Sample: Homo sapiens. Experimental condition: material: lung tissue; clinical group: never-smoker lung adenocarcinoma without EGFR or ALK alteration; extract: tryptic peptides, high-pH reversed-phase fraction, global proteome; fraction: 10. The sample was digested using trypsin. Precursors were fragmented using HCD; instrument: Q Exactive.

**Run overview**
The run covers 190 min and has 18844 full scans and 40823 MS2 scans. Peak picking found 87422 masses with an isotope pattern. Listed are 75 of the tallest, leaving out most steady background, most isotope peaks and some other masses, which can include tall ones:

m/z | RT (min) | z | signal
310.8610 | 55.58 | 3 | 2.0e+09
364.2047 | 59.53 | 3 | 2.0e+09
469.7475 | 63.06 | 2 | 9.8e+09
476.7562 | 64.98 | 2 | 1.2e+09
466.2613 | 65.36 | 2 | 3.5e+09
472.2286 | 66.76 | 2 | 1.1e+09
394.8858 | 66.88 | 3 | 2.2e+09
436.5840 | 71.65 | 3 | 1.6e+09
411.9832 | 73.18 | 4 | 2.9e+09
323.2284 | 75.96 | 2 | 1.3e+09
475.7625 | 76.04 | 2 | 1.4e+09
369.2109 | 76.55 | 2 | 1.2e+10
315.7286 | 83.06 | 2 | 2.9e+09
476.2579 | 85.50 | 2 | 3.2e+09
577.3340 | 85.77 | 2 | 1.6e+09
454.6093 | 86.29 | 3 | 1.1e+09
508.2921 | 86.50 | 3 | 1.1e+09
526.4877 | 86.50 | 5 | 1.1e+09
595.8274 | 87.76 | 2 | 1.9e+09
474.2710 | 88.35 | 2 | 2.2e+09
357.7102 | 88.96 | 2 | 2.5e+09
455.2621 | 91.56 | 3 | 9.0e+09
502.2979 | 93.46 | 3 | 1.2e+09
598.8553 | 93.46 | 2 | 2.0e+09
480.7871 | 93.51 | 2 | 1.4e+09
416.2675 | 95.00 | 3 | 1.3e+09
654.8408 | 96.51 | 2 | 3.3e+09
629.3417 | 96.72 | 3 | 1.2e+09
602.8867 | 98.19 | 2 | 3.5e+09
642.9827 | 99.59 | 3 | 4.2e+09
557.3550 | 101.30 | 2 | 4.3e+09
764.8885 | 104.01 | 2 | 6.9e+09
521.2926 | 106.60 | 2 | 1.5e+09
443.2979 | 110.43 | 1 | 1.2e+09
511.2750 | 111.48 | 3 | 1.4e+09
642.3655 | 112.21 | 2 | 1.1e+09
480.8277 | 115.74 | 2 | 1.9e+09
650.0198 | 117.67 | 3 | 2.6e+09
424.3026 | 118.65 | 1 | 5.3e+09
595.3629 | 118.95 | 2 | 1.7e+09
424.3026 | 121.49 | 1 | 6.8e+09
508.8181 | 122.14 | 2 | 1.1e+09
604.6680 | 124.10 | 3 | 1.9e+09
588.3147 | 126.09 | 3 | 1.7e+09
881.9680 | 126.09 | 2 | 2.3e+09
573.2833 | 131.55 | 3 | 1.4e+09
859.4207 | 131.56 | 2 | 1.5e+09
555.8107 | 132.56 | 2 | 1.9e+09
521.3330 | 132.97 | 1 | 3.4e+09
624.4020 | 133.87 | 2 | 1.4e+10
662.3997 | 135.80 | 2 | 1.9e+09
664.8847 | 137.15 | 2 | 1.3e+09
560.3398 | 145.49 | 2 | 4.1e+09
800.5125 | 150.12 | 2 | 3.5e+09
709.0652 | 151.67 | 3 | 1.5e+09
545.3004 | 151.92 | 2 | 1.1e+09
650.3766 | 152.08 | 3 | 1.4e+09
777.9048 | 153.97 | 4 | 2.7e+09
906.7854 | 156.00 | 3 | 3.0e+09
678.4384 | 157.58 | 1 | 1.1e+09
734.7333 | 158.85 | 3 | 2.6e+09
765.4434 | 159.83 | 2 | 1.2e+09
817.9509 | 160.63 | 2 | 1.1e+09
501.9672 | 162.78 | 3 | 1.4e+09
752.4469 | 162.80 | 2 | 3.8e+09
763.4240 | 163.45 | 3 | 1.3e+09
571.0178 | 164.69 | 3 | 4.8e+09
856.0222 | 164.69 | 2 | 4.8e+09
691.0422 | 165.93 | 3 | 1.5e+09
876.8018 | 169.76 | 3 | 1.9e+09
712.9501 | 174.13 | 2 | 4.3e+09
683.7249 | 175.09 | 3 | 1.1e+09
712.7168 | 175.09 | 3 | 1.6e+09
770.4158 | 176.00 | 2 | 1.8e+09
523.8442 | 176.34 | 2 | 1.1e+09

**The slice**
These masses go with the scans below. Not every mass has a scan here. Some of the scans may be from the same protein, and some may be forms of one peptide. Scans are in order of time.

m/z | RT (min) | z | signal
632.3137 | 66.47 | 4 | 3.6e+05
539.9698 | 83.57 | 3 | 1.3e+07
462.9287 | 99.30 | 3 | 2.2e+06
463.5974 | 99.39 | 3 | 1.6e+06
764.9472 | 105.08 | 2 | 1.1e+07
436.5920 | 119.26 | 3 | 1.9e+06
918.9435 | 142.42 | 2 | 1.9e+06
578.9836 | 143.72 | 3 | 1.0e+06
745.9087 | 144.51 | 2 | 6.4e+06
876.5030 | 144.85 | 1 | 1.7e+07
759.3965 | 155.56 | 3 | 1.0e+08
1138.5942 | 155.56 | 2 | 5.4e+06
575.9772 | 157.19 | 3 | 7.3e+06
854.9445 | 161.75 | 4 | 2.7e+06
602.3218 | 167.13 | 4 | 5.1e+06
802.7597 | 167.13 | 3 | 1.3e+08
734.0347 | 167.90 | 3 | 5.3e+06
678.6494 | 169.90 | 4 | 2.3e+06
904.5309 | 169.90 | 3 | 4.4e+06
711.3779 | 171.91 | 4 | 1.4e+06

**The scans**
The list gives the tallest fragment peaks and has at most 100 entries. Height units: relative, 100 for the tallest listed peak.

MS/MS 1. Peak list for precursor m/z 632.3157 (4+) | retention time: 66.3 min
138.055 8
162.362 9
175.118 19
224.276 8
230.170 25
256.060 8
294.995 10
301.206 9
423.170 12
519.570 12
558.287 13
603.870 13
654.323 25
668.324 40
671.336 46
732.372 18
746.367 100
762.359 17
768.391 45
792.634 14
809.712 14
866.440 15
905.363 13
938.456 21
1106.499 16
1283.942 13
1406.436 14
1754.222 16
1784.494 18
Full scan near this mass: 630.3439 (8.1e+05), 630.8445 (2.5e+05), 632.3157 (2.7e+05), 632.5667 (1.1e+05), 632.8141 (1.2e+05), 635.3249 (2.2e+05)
Peak assignments: no assignments
Peptide: unidentified

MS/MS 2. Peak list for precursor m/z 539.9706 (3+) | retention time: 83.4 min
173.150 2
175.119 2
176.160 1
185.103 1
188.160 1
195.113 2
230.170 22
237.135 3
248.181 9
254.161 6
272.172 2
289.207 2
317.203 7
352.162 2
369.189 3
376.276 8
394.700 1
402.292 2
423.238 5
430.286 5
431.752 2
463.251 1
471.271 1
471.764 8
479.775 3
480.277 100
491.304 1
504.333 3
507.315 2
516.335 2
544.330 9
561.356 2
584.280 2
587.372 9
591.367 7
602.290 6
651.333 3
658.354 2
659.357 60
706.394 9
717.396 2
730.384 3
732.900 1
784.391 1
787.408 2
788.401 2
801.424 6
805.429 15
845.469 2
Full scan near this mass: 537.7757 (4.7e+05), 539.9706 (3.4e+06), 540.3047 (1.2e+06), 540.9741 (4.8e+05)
Peak assignments: 376.276 -> y1 +K[TMT6plex]; 504.333 -> y2 +Q; 591.367 -> y3 +S; 706.394 -> y4 +D; 431.752 -> y5++ +R; 480.277 -> y6++ +P; 317.203 -> b1 +[TMT6plex]-S; 430.286 -> b2 +L; 544.330 -> b3 +N; 659.357 -> b4 +D; 845.469 -> y5-NH3; 423.238 -> y5-NH3++; 471.271 -> y6-H2O++; 471.764 -> y6-NH3++; 289.207 -> a1; 402.292 -> a2; 516.335 -> a3; 254.161 -> internal-PR; 369.189 -> internal-DPR; 584.280 -> internal-PRDSQ; 230.170 -> tag ion
Peptide: [TMT6plex]-SLNDPRDSQK[TMT6plex]
Confidence: 99%
Protein: Desmoplakin (DSP, P15924)

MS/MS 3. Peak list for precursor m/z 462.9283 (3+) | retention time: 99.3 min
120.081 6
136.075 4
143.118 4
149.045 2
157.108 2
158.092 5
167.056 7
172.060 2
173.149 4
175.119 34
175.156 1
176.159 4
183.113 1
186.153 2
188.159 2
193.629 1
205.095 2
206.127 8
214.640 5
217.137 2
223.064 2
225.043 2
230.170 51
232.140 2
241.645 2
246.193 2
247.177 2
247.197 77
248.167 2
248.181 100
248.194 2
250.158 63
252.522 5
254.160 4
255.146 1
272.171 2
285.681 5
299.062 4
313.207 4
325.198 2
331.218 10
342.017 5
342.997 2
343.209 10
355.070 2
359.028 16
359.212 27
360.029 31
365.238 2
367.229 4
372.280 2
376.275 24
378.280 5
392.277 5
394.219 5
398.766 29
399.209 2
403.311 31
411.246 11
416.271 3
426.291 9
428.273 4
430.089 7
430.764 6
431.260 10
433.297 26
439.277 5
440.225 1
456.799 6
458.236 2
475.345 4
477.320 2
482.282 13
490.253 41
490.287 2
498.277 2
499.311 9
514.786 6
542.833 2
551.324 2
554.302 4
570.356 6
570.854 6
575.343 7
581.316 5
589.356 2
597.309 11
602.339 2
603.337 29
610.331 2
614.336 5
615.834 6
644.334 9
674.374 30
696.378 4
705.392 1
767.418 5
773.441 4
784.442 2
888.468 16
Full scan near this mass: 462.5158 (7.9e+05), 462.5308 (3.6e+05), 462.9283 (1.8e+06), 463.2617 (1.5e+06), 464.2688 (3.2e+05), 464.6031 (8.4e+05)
Peak assignments: 175.119 -> y1 +R; 331.218 -> y2 +R; 428.273 -> y3 +P; 214.640 -> y3++; 499.311 -> y4 +A; 250.158 -> y4++; 614.336 -> y5 +D; 784.442 -> y7 +AV; 514.786 -> y9++ +ML; 359.212 -> b1 +[TMT6plex]-E; 490.253 -> b2 +M; 603.337 -> b3 +L; 674.374 -> b4 +A; 773.441 -> b5 +V; 888.468 -> b6 +D; 157.108 -> y1-H2O; 158.092 -> y1-NH3; 313.207 -> y2-H2O; 411.246 -> y3-NH3; 206.127 -> y3-NH3++; 482.282 -> y4-NH3; 241.645 -> y4-NH3++; 597.309 -> y5-NH3; 696.378 -> y6-NH3; 767.418 -> y7-NH3; 575.343 -> a3; 325.198 -> internal-APR; 440.225 -> internal-DAPR; 230.170 -> tag ion
Peptide: [TMT6plex]-EMLAVDAPRR
Confidence: 99%
Protein: Insulin-degrading enzyme (IDE, P14735)

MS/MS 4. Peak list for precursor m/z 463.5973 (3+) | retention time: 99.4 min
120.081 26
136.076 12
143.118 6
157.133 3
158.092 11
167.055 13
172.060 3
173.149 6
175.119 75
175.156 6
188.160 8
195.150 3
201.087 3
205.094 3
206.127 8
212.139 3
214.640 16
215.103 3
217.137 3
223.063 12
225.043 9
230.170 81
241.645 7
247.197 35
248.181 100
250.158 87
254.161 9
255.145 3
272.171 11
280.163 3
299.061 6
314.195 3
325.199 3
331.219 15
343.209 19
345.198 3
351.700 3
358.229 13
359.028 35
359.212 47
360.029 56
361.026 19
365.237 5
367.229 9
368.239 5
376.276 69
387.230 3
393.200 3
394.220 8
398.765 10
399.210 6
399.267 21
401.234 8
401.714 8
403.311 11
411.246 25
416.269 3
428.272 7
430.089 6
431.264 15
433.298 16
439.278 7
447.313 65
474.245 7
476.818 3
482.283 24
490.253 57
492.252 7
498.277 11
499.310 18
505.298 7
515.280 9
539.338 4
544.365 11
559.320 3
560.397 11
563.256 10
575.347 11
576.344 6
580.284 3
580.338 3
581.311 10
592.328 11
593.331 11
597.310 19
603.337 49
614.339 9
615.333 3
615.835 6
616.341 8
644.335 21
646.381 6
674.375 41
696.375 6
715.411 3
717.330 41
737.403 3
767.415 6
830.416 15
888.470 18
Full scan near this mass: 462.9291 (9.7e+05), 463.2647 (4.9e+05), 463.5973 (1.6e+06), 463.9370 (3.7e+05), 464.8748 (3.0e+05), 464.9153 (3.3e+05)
Peak assignments: 175.119 -> y1 +R; 331.219 -> y2 +R; 428.272 -> y3 +P; 214.640 -> y3++; 499.310 -> y4 +A; 250.158 -> y4++; 614.339 -> y5 +D; 359.212 -> b1 +[TMT6plex]-E; 490.253 -> b2 +M; 603.337 -> b3 +L; 674.375 -> b4 +A; 888.470 -> b6 +VD; 158.092 -> y1-NH3; 314.195 -> y2-NH3; 411.246 -> y3-NH3; 206.127 -> y3-NH3++; 482.283 -> y4-NH3; 241.645 -> y4-NH3++; 597.310 -> y5-NH3; 696.375 -> y6-NH3; 767.415 -> y7-NH3; 575.347 -> a3; 646.381 -> a4; 325.199 -> internal-APR; 230.170 -> tag ion
Peptide: [TMT6plex]-EMLAVDAPRR via the M+2 peak
Confidence: 99%
Protein: Insulin-degrading enzyme (IDE, P14735)

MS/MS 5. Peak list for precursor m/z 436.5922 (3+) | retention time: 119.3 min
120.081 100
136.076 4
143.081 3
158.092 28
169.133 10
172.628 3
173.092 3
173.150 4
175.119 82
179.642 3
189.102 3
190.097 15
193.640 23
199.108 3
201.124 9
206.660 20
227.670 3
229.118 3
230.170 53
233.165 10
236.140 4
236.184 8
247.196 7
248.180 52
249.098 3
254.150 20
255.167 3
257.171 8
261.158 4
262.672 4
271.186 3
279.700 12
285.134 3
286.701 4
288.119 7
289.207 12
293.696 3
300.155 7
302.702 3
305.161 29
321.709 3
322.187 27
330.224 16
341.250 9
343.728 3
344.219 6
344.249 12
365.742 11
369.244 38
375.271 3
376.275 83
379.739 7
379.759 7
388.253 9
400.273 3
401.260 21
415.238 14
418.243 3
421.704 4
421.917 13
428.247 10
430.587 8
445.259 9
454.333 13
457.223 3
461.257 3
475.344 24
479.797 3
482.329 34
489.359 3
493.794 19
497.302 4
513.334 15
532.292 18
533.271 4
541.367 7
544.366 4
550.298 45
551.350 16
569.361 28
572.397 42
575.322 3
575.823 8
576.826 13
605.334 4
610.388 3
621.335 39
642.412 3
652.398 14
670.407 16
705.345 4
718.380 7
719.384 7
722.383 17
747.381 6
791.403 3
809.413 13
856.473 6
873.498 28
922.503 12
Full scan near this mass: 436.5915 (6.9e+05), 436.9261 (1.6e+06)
Peak assignments: 175.119 -> y1 +R; 322.187 -> y2 +F; 550.298 -> y4 +DL; 621.335 -> y5 +A; 722.383 -> y6 +T; 809.413 -> y7 +S; 922.503 -> y8 +L; 193.640 -> b1++ +[TMT6plex]-R; 293.696 -> b3++ +LS; 344.219 -> b4++ +T; 379.739 -> b5++ +A; 873.498 -> b6 +D; 493.794 -> b7++ +L; 158.092 -> y1-NH3; 305.161 -> y2-NH3; 418.243 -> y3-NH3; 532.292 -> y4-H2O; 533.271 -> y4-NH3; 791.403 -> y7-H2O; 482.329 -> b2-NH3; 569.361 -> b3-NH3; 670.407 -> b4-NH3; 856.473 -> b6-NH3; 428.247 -> b6-H2O++; 430.587 -> prec-H2O+++; 173.092 -> internal-TA; 201.124 -> internal-LS; 229.118 -> internal-DL; 233.165 -> internal-LF-CO; 261.158 -> internal-LF; 288.119 -> internal-TAD; 300.155 -> internal-ADL; 120.081 -> F immonium; 230.170 -> tag ion
Peptide: [TMT6plex]-RLSTADLFR
Confidence: 99%
Protein: Histone lysine demethylase PHF8 (PHF8, Q9UPP1)

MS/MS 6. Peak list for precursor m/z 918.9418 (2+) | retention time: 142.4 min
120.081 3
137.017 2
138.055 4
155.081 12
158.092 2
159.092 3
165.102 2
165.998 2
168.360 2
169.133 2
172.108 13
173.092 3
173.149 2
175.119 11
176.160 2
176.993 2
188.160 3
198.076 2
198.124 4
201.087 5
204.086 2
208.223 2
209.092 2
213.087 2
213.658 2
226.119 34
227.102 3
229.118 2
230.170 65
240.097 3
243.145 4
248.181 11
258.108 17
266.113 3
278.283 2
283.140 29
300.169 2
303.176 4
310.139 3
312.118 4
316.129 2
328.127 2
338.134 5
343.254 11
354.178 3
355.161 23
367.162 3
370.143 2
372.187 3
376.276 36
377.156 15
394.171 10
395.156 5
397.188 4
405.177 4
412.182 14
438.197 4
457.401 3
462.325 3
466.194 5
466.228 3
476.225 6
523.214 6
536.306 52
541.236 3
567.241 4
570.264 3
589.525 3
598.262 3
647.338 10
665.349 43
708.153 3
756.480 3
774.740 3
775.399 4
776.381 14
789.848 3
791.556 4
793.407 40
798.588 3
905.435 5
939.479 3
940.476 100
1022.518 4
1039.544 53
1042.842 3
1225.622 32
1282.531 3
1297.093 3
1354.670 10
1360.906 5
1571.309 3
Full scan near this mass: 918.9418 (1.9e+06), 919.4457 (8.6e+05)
Peak assignments: 376.276 -> y1 +K[TMT6plex]; 536.306 -> y2 +C[Carbamidomethyl]; 665.349 -> y3 +E; 793.407 -> y4 +Q; 940.476 -> y5 +F; 1039.544 -> y6 +V; 1225.622 -> y7 +W; 1354.670 -> y8 +E; 201.087 -> b2 +AE; 258.108 -> b3 +G; 355.161 -> b4 +P; 647.338 -> y3-H2O; 775.399 -> y4-H2O; 776.381 -> y4-NH3; 1022.518 -> y6-NH3; 240.097 -> b3-H2O; 466.194 -> b5-NH3; 173.092 -> a2; 155.081 -> internal-GP; 198.124 -> internal-PQ-CO; 226.119 -> internal-PQ; 283.140 -> internal-GPQ; 316.129 -> internal-EW; 405.177 -> internal-FQE; 412.182 -> internal-EGPQ; 541.236 -> internal-PQEW; 120.081 -> F immonium; 159.092 -> W immonium; 230.170 -> tag ion
Peptide: AEGPQEWVFQEC[Carbamidomethyl]K[TMT6plex]
Confidence: 99%
Protein: Insulin-degrading enzyme (IDE, P14735)

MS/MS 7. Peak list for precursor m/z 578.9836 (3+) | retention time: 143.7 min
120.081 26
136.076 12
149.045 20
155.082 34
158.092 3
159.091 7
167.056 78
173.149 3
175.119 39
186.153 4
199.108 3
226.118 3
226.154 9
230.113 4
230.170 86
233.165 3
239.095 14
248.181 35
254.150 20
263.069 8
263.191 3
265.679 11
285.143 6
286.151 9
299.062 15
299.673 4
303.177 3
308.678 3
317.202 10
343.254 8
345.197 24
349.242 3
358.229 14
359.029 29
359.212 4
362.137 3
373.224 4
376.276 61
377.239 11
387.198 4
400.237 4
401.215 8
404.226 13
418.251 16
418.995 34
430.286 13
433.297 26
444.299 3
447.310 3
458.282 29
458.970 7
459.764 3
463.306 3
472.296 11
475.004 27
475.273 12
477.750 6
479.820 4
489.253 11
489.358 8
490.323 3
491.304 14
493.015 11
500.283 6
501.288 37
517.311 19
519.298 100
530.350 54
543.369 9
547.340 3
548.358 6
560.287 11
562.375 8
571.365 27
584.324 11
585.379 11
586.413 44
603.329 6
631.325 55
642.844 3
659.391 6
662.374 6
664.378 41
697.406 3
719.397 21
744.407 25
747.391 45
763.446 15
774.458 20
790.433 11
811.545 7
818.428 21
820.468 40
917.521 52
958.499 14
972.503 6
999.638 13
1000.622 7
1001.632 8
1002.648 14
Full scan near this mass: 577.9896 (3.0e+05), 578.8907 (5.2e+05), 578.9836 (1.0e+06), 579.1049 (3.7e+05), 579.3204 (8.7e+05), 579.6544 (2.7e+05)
Peak assignments: 175.119 -> y1 +R; 303.177 -> y2 +Q; 404.226 -> y3 +T; 517.311 -> y4 +L; 664.378 -> y5 +F; 763.446 -> y6 +V; 820.468 -> y7 +G; 917.521 -> y8 +P; 317.202 -> b1 +[TMT6plex]-S; 418.251 -> b2 +T; 519.298 -> b3 +T; 747.391 -> b5 +PM; 818.428 -> b6 +A; 972.503 -> b8 +PG; 158.092 -> y1-NH3; 286.151 -> y2-NH3; 387.198 -> y3-NH3; 500.283 -> y4-NH3; 373.224 -> y6-H2O++; 400.237 -> b2-H2O; 501.288 -> b3-H2O; 491.304 -> a3; 719.397 -> a5; 790.433 -> a6; 226.118 -> internal-APG; 254.150 -> internal-PGV; 120.081 -> F immonium; 230.170 -> tag ion
Peptide: [TMT6plex]-STTPMAPGVFLTQR
Confidence: 99%
Protein: Histone lysine demethylase PHF8 (PHF8, Q9UPP1)

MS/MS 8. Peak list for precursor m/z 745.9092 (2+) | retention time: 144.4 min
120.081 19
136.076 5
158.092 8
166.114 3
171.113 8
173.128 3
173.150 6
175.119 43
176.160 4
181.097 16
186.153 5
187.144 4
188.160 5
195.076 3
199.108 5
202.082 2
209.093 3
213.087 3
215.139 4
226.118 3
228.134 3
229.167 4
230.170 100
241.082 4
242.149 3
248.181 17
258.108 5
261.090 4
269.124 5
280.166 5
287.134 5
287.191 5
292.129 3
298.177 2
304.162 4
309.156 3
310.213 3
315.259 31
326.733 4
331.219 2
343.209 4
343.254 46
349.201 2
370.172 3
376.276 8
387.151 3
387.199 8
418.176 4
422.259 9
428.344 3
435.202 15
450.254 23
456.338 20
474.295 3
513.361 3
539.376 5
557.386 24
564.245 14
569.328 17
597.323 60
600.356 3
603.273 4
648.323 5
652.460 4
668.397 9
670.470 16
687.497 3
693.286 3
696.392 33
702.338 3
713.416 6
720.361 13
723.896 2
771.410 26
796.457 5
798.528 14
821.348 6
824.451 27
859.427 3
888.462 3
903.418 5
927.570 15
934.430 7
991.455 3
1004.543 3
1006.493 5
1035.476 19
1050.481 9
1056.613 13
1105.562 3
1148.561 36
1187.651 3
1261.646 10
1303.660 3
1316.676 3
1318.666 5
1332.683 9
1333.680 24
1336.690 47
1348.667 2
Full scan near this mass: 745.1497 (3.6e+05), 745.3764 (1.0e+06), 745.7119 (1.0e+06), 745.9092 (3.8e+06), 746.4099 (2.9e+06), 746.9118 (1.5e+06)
Peak assignments: 175.119 -> y1 +R; 304.162 -> y2 +E; 435.202 -> y3 +M; 564.245 -> y4 +E; 693.286 -> y5 +E; 821.348 -> y6 +Q; 934.430 -> y7 +L; 1035.476 -> y8 +T; 1148.561 -> y9 +I; 343.254 -> b1 +[TMT6plex]-I; 456.338 -> b2 +I; 557.386 -> b3 +T; 670.470 -> b4 +L; 798.528 -> b5 +Q; 927.570 -> b6 +E; 1056.613 -> b7 +E; 1187.651 -> b8 +M; 158.092 -> y1-NH3; 287.134 -> y2-NH3; 418.176 -> y3-NH3; 539.376 -> b3-H2O; 652.460 -> b4-H2O; 315.259 -> a1; 428.344 -> a2; 387.151 -> internal-QEE; 230.170 -> tag ion
Peptide: [TMT6plex]-IITLQEEMER
Confidence: 99%
Protein: Protein RUFY3 (RUFY3, Q7L099)

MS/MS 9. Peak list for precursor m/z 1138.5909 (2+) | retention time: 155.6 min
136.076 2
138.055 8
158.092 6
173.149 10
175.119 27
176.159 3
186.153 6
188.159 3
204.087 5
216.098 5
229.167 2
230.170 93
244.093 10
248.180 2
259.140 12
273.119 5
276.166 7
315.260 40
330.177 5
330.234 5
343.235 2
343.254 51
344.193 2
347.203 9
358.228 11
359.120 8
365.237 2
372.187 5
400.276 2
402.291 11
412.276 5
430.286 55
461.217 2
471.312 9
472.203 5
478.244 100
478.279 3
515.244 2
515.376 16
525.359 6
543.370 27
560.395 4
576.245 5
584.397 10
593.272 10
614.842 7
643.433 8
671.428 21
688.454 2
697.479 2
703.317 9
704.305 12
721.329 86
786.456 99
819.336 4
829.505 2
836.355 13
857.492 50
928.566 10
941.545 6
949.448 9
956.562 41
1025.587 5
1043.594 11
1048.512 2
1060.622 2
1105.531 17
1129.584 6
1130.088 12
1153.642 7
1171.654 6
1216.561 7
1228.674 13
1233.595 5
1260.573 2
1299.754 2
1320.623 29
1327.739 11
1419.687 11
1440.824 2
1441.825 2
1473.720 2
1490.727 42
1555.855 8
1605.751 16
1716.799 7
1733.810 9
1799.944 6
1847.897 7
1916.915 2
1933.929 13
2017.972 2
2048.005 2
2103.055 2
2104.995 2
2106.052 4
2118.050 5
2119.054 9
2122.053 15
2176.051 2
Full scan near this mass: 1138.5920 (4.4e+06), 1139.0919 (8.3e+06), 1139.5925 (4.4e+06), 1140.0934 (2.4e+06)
Peak assignments: 175.119 -> y1 +R; 276.166 -> y2 +T; 347.203 -> y3 +A; 478.244 -> y4 +M; 593.272 -> y5 +D; 721.329 -> y6 +Q; 836.355 -> y7 +D; 949.448 -> y8 +I; 1048.512 -> y9 +V; 1105.531 -> y10 +G; 1233.595 -> y11 +Q; 1320.623 -> y12 +S; 1419.687 -> y13 +V; 1490.727 -> y14 +A; 1605.751 -> y15 +D; 1733.810 -> y16 +Q; 1933.929 -> y18 +SL; 343.254 -> b1 +[TMT6plex]-L; 430.286 -> b2 +S; 543.370 -> b3 +L; 671.428 -> b4 +Q; 786.456 -> b5 +D; 857.492 -> b6 +A; 956.562 -> b7 +V; 1043.594 -> b8 +S; 1171.654 -> b9 +Q; 1228.674 -> b10 +G; 1327.739 -> b11 +V; 1440.824 -> b12 +I; 1555.855 -> b13 +D; 158.092 -> y1-NH3; 259.140 -> y2-NH3; 330.177 -> y3-NH3; 461.217 -> y4-NH3; 576.245 -> y5-NH3; 703.317 -> y6-H2O; 704.305 -> y6-NH3; 819.336 -> y7-NH3; 1216.561 -> y11-NH3; 1716.799 -> y16-NH3; 1916.915 -> y18-NH3; 412.276 -> b2-H2O; 525.359 -> b3-H2O; 1025.587 -> b8-H2O; 1153.642 -> b9-H2O; 315.260 -> a1; 402.291 -> a2; 515.376 -> a3; 643.433 -> a4; 928.566 -> a7; 1299.754 -> a11; 1129.584 -> prec-H2O++; 1130.088 -> prec-NH3++; 216.098 -> internal-SQ; 244.093 -> internal-QD; 273.119 -> internal-SQG; 359.120 -> internal-DQD; 372.187 -> internal-VSQG; 472.203 -> internal-IDQD; 230.170 -> tag ion; 1441.825 -> b12 iso1
Peptide: [TMT6plex]-LSLQDAVSQGVIDQDMATR
Confidence: 99%
Protein: Desmoplakin (DSP, P15924)

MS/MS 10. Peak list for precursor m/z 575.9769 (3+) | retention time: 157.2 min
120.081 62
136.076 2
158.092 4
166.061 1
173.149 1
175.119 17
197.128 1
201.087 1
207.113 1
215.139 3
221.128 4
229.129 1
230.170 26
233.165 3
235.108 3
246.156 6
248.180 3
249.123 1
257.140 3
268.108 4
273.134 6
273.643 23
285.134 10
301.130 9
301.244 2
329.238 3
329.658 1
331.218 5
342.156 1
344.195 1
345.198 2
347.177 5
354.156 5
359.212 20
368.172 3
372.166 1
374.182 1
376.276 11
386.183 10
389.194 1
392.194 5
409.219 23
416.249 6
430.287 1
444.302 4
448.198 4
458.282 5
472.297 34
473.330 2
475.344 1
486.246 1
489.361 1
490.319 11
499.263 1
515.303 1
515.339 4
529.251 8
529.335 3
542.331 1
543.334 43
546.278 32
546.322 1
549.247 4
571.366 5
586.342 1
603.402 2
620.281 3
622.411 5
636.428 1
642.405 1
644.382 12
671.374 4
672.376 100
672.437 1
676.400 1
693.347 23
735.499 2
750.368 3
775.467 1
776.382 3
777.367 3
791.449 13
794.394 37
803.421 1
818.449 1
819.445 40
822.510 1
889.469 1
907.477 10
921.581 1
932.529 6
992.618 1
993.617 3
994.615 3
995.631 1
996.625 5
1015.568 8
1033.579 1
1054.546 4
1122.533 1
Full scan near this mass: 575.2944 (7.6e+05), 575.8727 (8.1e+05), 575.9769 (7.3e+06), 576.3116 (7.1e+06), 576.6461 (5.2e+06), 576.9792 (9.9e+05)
Peak assignments: 175.119 -> y1 +R; 246.156 -> y2 +A; 409.219 -> y3 +Y; 546.278 -> y4 +H; 273.643 -> y4++; 693.347 -> y5 +F; 347.177 -> y5++; 794.394 -> y6 +T; 907.477 -> y7 +L; 1054.546 -> y8 +F; 359.212 -> b1 +[TMT6plex]-E; 472.297 -> b2 +L; 543.334 -> b3 +A; 672.376 -> b4 +E; 819.445 -> b5 +F; 932.529 -> b6 +L; 1033.579 -> b7 +T; 158.092 -> y1-NH3; 229.129 -> y2-NH3; 392.194 -> y3-NH3; 529.251 -> y4-NH3; 776.382 -> y6-H2O; 777.367 -> y6-NH3; 889.469 -> y7-H2O; 1015.568 -> b7-H2O; 331.218 -> a1; 444.302 -> a2; 515.339 -> a3; 644.382 -> a4; 791.449 -> a5; 197.128 -> internal-LT-H2O; 201.087 -> internal-AE; 207.113 -> internal-YA-CO; 215.139 -> internal-LT; 221.128 -> internal-TF-CO; 235.108 -> internal-YA; 249.123 -> internal-TF; 257.140 -> internal-FH-CO; 273.134 -> internal-HY-CO; 285.134 -> internal-FH; 301.130 -> internal-HY; 368.172 -> internal-TFH-H2O; 372.166 -> internal-HYA; 386.183 -> internal-TFH; 448.198 -> internal-FHY; 499.263 -> internal-LTFH; 549.247 -> internal-TFHY; 120.081 -> F immonium; 136.076 -> Y immonium; 230.170 -> tag ion
Peptide: [TMT6plex]-ELAEFLTFHYAR
Confidence: 99%
Protein: RAS protein activator like-3 (RASAL3, Q86YV0)

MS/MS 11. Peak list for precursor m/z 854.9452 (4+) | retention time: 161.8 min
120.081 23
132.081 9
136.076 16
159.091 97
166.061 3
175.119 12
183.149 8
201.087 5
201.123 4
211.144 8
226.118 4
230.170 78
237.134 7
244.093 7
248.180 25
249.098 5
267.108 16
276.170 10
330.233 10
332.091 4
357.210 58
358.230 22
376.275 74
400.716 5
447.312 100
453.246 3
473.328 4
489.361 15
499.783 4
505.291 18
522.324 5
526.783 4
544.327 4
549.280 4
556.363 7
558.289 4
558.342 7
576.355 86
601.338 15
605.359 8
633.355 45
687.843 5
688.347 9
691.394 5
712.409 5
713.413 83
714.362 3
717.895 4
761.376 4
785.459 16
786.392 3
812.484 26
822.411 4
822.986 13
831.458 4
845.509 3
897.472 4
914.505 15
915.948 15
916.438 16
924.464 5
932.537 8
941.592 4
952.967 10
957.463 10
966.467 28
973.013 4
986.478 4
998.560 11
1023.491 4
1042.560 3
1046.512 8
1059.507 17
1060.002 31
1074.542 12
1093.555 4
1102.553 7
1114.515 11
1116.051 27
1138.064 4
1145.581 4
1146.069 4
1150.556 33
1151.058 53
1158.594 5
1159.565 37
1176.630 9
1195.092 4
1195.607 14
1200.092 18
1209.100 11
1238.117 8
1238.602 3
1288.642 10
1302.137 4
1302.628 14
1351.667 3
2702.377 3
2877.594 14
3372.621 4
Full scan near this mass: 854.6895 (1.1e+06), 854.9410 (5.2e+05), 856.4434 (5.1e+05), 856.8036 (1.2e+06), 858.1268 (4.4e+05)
Peak assignments: 376.275 -> y1 +K[TMT6plex]; 447.312 -> y2 +A; 576.355 -> y3 +E; 713.413 -> y4 +H; 357.210 -> y4++; 812.484 -> y5 +V; 998.560 -> y6 +W; 499.783 -> y6++; 358.230 -> b1 +[TMT6plex]-Q; 505.291 -> b2 +F; 633.355 -> b3 +Q; 831.458 -> b5 +PT; 1074.542 -> b7 +QD; 915.948 -> b13++; 966.467 -> b14++ +T; 1059.507 -> b15++ +W; 1116.051 -> b16++ +L; 1159.565 -> b17++ +S; 1209.100 -> b18++ +V; 1302.137 -> b19++ +W; 1351.667 -> b20++ +V; 558.342 -> y3-H2O; 957.463 -> b14-H2O++; 1150.556 -> b17-H2O++; 1151.058 -> b17-NH3++; 1200.092 -> b18-H2O++; 330.233 -> a1; 605.359 -> a3; 201.087 -> internal-EA; 201.123 -> internal-LS; 226.118 -> internal-QP; 237.134 -> internal-VH; 244.093 -> internal-QD; 249.098 -> internal-HE-H2O; 267.108 -> internal-HE; 120.081 -> F immonium; 159.091 -> W immonium; 230.170 -> tag ion; 1060.002 -> b15++ iso1; 1302.628 -> b19++ iso1
Peptide: [TMT6plex]-QFQPTQDNVEREETWLSVWVHEAK[TMT6plex] via the M+2 peak
Confidence: 99%
Protein: RAS protein activator like-3 (RASAL3, Q86YV0)

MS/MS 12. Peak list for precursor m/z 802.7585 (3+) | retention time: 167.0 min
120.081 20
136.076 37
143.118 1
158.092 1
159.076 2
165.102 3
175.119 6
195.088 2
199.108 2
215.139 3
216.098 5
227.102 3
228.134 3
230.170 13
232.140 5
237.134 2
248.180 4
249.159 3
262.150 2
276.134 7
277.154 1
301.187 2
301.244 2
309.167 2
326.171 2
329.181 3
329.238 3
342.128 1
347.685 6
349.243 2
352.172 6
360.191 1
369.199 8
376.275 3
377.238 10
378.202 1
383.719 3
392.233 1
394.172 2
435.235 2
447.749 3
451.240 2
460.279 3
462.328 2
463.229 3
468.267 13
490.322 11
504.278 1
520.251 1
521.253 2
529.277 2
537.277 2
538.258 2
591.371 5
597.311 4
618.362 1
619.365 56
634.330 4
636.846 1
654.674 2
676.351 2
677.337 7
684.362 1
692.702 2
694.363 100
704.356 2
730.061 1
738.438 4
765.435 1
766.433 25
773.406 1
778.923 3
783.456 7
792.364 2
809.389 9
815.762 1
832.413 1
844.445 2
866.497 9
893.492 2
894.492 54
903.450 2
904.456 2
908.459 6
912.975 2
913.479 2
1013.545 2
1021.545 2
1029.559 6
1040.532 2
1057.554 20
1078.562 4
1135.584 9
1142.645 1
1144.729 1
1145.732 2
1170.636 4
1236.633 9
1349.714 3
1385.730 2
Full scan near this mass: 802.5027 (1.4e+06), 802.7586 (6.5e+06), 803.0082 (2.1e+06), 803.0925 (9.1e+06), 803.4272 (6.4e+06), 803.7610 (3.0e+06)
Peak assignments: 175.119 -> y1 +R; 232.140 -> y2 +G; 369.199 -> y3 +H; 468.267 -> y4 +V; 597.311 -> y5 +E; 694.363 -> y6 +P; 347.685 -> y6++; 809.389 -> y7 +D; 908.459 -> y8 +V; 1021.545 -> y9 +L; 1078.562 -> y10 +G; 1135.584 -> y11 +G; 1236.633 -> y12 +T; 1349.714 -> y13 +L; 377.238 -> b1 +[TMT6plex]-F; 490.322 -> b2 +L; 619.365 -> b3 +E; 766.433 -> b4 +F; 894.492 -> b5 +Q; 1057.554 -> b6 +Y; 1170.636 -> b7 +L; 1385.730 -> b10 +TGG; 158.092 -> y1-NH3; 352.172 -> y3-NH3; 451.240 -> y4-NH3; 676.351 -> y6-H2O; 677.337 -> y6-NH3; 792.364 -> y7-NH3; 1040.532 -> b6-NH3; 349.243 -> a1; 462.328 -> a2; 591.371 -> a3; 738.438 -> a4; 866.497 -> a5; 1029.559 -> a6; 1142.645 -> a7; 159.076 -> internal-TG; 195.088 -> internal-HG; 199.108 -> internal-PE-CO; 215.139 -> internal-LT; 216.098 -> internal-TGG; 227.102 -> internal-PE; 228.134 -> internal-GGL; 237.134 -> internal-VH; 249.159 -> internal-YL-CO; 276.134 -> internal-FQ; 277.154 -> internal-YL; 326.171 -> internal-PEV; 329.181 -> internal-LTGG; 342.128 -> internal-DPE; 360.191 -> internal-YLT-H2O; 378.202 -> internal-YLT; 463.229 -> internal-PEVH; 520.251 -> internal-PEVHG; 120.081 -> F immonium; 136.076 -> Y immonium; 230.170 -> tag ion
Peptide: [TMT6plex]-FLEFQYLTGGLVDPEVHGR
Confidence: 99%
Protein: Desmoplakin (DSP, P15924)

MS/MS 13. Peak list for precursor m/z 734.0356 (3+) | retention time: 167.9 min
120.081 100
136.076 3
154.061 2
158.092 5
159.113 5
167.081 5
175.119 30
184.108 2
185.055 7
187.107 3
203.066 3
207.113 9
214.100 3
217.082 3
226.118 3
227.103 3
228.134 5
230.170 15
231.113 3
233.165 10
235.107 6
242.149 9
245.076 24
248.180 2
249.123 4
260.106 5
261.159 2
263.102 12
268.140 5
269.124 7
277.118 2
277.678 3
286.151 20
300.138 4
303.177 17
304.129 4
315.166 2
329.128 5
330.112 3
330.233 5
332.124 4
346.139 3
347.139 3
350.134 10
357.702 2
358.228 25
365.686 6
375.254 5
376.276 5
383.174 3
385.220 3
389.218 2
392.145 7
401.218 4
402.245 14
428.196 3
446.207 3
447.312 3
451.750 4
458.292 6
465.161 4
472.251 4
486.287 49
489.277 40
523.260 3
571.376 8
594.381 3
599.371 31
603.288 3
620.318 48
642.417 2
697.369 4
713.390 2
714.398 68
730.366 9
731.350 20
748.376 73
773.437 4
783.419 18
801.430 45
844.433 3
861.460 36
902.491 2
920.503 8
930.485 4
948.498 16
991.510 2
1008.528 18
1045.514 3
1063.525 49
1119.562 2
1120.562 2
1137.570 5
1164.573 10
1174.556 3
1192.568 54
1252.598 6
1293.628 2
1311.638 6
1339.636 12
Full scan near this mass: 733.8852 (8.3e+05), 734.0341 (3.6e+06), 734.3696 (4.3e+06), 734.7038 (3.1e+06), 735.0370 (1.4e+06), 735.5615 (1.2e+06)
Peak assignments: 175.119 -> y1 +R; 303.177 -> y2 +Q; 402.245 -> y3 +V; 489.277 -> y4 +S; 620.318 -> y5 +M; 748.376 -> y6 +Q; 861.460 -> y7 +I; 1008.528 -> y8 +F; 1137.570 -> y9 +E; 1252.598 -> y10 +D; 358.228 -> b1 +[TMT6plex]-Q; 486.287 -> b2 +Q; 599.371 -> b3 +L; 714.398 -> b4 +D; 801.430 -> b5 +S; 948.498 -> b6 +F; 1063.525 -> b7 +D; 1192.568 -> b8 +E; 1339.636 -> b9 +F; 158.092 -> y1-NH3; 286.151 -> y2-NH3; 385.220 -> y3-NH3; 472.251 -> y4-NH3; 603.288 -> y5-NH3; 730.366 -> y6-H2O; 731.350 -> y6-NH3; 365.686 -> y6-H2O++; 844.433 -> y7-NH3; 991.510 -> y8-NH3; 1119.562 -> y9-H2O; 697.369 -> b4-NH3; 783.419 -> b5-H2O; 930.485 -> b6-H2O; 1045.514 -> b7-H2O; 1174.556 -> b8-H2O; 330.233 -> a1; 458.292 -> a2; 571.376 -> a3; 773.437 -> a5; 920.503 -> a6; 1164.573 -> a8; 1311.638 -> a9; 159.113 -> internal-SV-CO; 185.055 -> internal-DS-H2O; 187.107 -> internal-SV; 203.066 -> internal-DS; 207.113 -> internal-SF-CO; 217.082 -> internal-DE-CO; 228.134 -> internal-VQ; 233.165 -> internal-FI-CO; 235.107 -> internal-SF; 242.149 -> internal-QL; 245.076 -> internal-DE; 249.123 -> internal-EF-CO; 260.106 -> internal-QM; 261.159 -> internal-FI; 263.102 -> internal-FD; 277.118 -> internal-EF; 315.166 -> internal-SVQ; 329.128 -> internal-QMS-H2O; 332.124 -> internal-DSF-H2O; 347.139 -> internal-QMS; 350.134 -> internal-DSF; 389.218 -> internal-FIQ; 392.145 -> internal-FDE; 446.207 -> internal-QMSV; 465.161 -> internal-DSFD; 120.081 -> F immonium; 230.170 -> tag ion; 1120.562 -> y9-H2O iso1
Peptide: [TMT6plex]-QQLDSFDEFIQMSVQR
Confidence: 99%
Protein: DNA-directed RNA polymerase II subunit RPB2 (POLR2B, P30876)

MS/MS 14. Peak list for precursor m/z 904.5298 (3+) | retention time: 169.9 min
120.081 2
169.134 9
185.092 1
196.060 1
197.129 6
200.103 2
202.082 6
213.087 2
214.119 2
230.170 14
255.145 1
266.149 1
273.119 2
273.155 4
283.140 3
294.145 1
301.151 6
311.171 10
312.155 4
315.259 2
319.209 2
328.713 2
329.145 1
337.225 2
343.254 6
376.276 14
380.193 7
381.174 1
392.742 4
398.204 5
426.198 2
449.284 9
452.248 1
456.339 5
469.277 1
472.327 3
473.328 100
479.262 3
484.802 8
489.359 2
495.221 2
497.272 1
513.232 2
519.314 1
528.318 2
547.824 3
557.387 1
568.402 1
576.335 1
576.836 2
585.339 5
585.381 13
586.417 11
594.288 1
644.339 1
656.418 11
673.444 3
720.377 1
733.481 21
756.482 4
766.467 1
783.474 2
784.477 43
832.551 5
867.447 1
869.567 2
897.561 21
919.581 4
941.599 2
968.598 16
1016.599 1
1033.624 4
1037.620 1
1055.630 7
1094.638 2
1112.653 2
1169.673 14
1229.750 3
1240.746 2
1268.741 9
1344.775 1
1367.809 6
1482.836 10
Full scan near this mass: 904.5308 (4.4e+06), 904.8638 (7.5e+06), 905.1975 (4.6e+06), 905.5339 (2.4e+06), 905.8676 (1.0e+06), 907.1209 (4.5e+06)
Peak assignments: 376.276 -> y1 +K[TMT6plex]; 473.328 -> y2 +P; 586.417 -> y3 +L; 733.481 -> y4 +F; 832.551 -> y5 +V; 919.581 -> y6 +S; 1033.624 -> y7 +N; 1229.750 -> y9 +PV; 1344.775 -> y10 +D; 343.254 -> b1 +[TMT6plex]-L; 456.339 -> b2 +L; 585.381 -> b3 +E; 656.418 -> b4 +A; 784.477 -> b5 +Q; 897.561 -> b6 +I; 968.598 -> b7 +A; 1055.630 -> b8 +S; 1112.653 -> b9 +G; 1169.673 -> b10 +G; 1268.741 -> b11 +V; 1367.809 -> b12 +V; 1482.836 -> b13 +D; 568.402 -> y3-H2O; 1016.599 -> y7-NH3; 766.467 -> b5-H2O; 1037.620 -> b8-H2O; 1094.638 -> b9-H2O; 315.259 -> a1; 557.387 -> a3; 756.482 -> a5; 869.567 -> a6; 1240.746 -> a11; 169.134 -> internal-PV-CO; 185.092 -> internal-DP-CO; 197.129 -> internal-PV; 200.103 -> internal-AQ; 202.082 -> internal-NS; 213.087 -> internal-DP; 214.119 -> internal-VN; 273.119 -> internal-ASGG; 283.140 -> internal-VNS-H2O; 301.151 -> internal-VNS; 311.171 -> internal-PVN; 312.155 -> internal-VDP; 329.145 -> internal-EAQ; 398.204 -> internal-PVNS; 426.198 -> internal-DPVN; 497.272 -> internal-PVNSV; 644.339 -> internal-PVNSVF; 120.081 -> F immonium; 230.170 -> tag ion
Peptide: [TMT6plex]-LLEAQIASGGVVDPVNSVFLPK[TMT6plex]
Confidence: 99%
Protein: Desmoplakin (DSP, P15924)

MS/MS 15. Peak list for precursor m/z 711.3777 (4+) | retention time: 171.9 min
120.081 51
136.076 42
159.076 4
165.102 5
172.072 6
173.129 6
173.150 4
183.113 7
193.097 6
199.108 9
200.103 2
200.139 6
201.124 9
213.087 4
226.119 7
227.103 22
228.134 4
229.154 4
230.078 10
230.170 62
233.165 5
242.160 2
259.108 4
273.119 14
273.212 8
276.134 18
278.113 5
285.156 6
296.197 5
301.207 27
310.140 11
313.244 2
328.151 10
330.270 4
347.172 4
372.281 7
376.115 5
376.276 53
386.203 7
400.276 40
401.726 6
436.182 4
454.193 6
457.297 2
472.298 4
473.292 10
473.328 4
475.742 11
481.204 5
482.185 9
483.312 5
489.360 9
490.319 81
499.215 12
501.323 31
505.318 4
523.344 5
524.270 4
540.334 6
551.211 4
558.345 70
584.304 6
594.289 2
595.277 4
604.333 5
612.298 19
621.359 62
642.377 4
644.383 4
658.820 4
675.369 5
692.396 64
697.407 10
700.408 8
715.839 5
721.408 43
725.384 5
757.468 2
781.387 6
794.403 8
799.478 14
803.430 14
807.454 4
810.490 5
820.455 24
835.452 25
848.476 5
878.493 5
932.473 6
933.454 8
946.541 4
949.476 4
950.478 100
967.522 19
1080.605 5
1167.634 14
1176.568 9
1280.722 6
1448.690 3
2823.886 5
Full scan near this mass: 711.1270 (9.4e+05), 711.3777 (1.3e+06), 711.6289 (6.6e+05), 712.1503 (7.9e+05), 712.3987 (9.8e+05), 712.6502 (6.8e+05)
Peak assignments: 376.276 -> y1 +K[TMT6plex]; 490.319 -> y2 +N; 621.359 -> y3 +M; 692.396 -> y4 +A; 820.455 -> y5 +Q; 967.522 -> y6 +F; 1080.605 -> y7 +L; 1167.634 -> y8 +S; 1280.722 -> y9 +I; 697.407 -> y10++ +I; 301.207 -> b1 +[TMT6plex]-A; 400.276 -> b2 +V; 501.323 -> b3 +T; 558.345 -> b4 +G; 721.408 -> b5 +Y; 835.452 -> b6 +N; 950.478 -> b7 +D; 1176.568 -> b9 +PE; 1448.690 -> b12 +TGN; 473.292 -> y2-NH3; 604.333 -> y3-NH3; 675.369 -> y4-NH3; 803.430 -> y5-NH3; 483.312 -> b3-H2O; 540.334 -> b4-H2O; 932.473 -> b7-H2O; 933.454 -> b7-NH3; 273.212 -> a1; 372.281 -> a2; 473.328 -> a3; 807.454 -> a6; 159.076 -> internal-TG; 172.072 -> internal-GN; 173.129 -> internal-VT-CO; 183.113 -> internal-VT-H2O; 199.108 -> internal-PE-CO; 200.103 -> internal-QA; 200.139 -> internal-NI-CO; 201.124 -> internal-VT; 213.087 -> internal-DP; 227.103 -> internal-PE; 228.134 -> internal-NI; 230.078 -> internal-ND; 273.119 -> internal-TGN; 276.134 -> internal-FQ; 278.113 -> internal-YN; 285.156 -> internal-GNI; 310.140 -> internal-PET-H2O; 328.151 -> internal-PET; 347.172 -> internal-FQA; 386.203 -> internal-TGNI; 436.182 -> internal-TGYN; 499.215 -> internal-PETGN; 612.298 -> internal-PETGNI; 120.081 -> F immonium; 136.076 -> Y immonium; 230.170 -> tag ion
Peptide: [TMT6plex]-AVTGYNDPETGNIISLFQAMNK[TMT6plex] via the M+1 peak
Confidence: 99%
Protein: Desmoplakin (DSP, P15924)

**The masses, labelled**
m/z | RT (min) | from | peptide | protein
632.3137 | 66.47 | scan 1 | unassigned | -
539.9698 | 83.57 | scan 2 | [TMT6plex]-SLNDPRDSQK[TMT6plex] | DSP
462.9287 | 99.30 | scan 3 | [TMT6plex]-EMLAVDAPRR | IDE
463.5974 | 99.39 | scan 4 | [TMT6plex]-EMLAVDAPRR via the M+2 peak | IDE
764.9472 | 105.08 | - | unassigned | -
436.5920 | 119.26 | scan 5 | [TMT6plex]-RLSTADLFR | PHF8
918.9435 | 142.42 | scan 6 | AEGPQEWVFQEC[Carbamidomethyl]K[TMT6plex] | IDE
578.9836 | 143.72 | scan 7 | [TMT6plex]-STTPMAPGVFLTQR | PHF8
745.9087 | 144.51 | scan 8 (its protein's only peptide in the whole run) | [TMT6plex]-IITLQEEMER | RUFY3 (rests on one peptide)
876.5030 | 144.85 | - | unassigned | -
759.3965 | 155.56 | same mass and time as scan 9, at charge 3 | [TMT6plex]-LSLQDAVSQGVIDQDMATR | DSP
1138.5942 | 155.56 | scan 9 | [TMT6plex]-LSLQDAVSQGVIDQDMATR | DSP
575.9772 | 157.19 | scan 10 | [TMT6plex]-ELAEFLTFHYAR | RASAL3
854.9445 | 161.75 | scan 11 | [TMT6plex]-QFQPTQDNVEREETWLSVWVHEAK[TMT6plex] via the M+2 peak | RASAL3
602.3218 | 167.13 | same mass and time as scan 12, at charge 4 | [TMT6plex]-FLEFQYLTGGLVDPEVHGR | DSP
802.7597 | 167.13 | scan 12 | [TMT6plex]-FLEFQYLTGGLVDPEVHGR | DSP
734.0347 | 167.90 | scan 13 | [TMT6plex]-QQLDSFDEFIQMSVQR | POLR2B
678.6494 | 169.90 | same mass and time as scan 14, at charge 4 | [TMT6plex]-LLEAQIASGGVVDPVNSVFLPK[TMT6plex] | DSP
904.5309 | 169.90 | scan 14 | [TMT6plex]-LLEAQIASGGVVDPVNSVFLPK[TMT6plex] | DSP
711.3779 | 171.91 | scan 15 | [TMT6plex]-AVTGYNDPETGNIISLFQAMNK[TMT6plex] via the M+1 peak | DSP

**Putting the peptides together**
- Scans 2, 9, 12, 14 and 15: 5 peptides of Desmoplakin (DSP, P15924). These scans cover residues 2124-2145, 2161-2170, 2335-2356, 2669-2687 and 2726-2744 of its 2871 residues.
- Scans 3, 4 and 6: 2 peptides of Insulin-degrading enzyme (IDE, P14735). These scans cover residues 403-415 and 942-951 of its 1019 residues.
- Scans 5 and 7: 2 peptides of Histone lysine demethylase PHF8 (PHF8, Q9UPP1). These scans cover residues 388-396 and 1005-1018 of its 1060 residues.
- Scans 10 and 11: 2 peptides of RAS protein activator like-3 (RASAL3, Q86YV0). These scans cover residues 291-314 and 434-445 of its 1011 residues.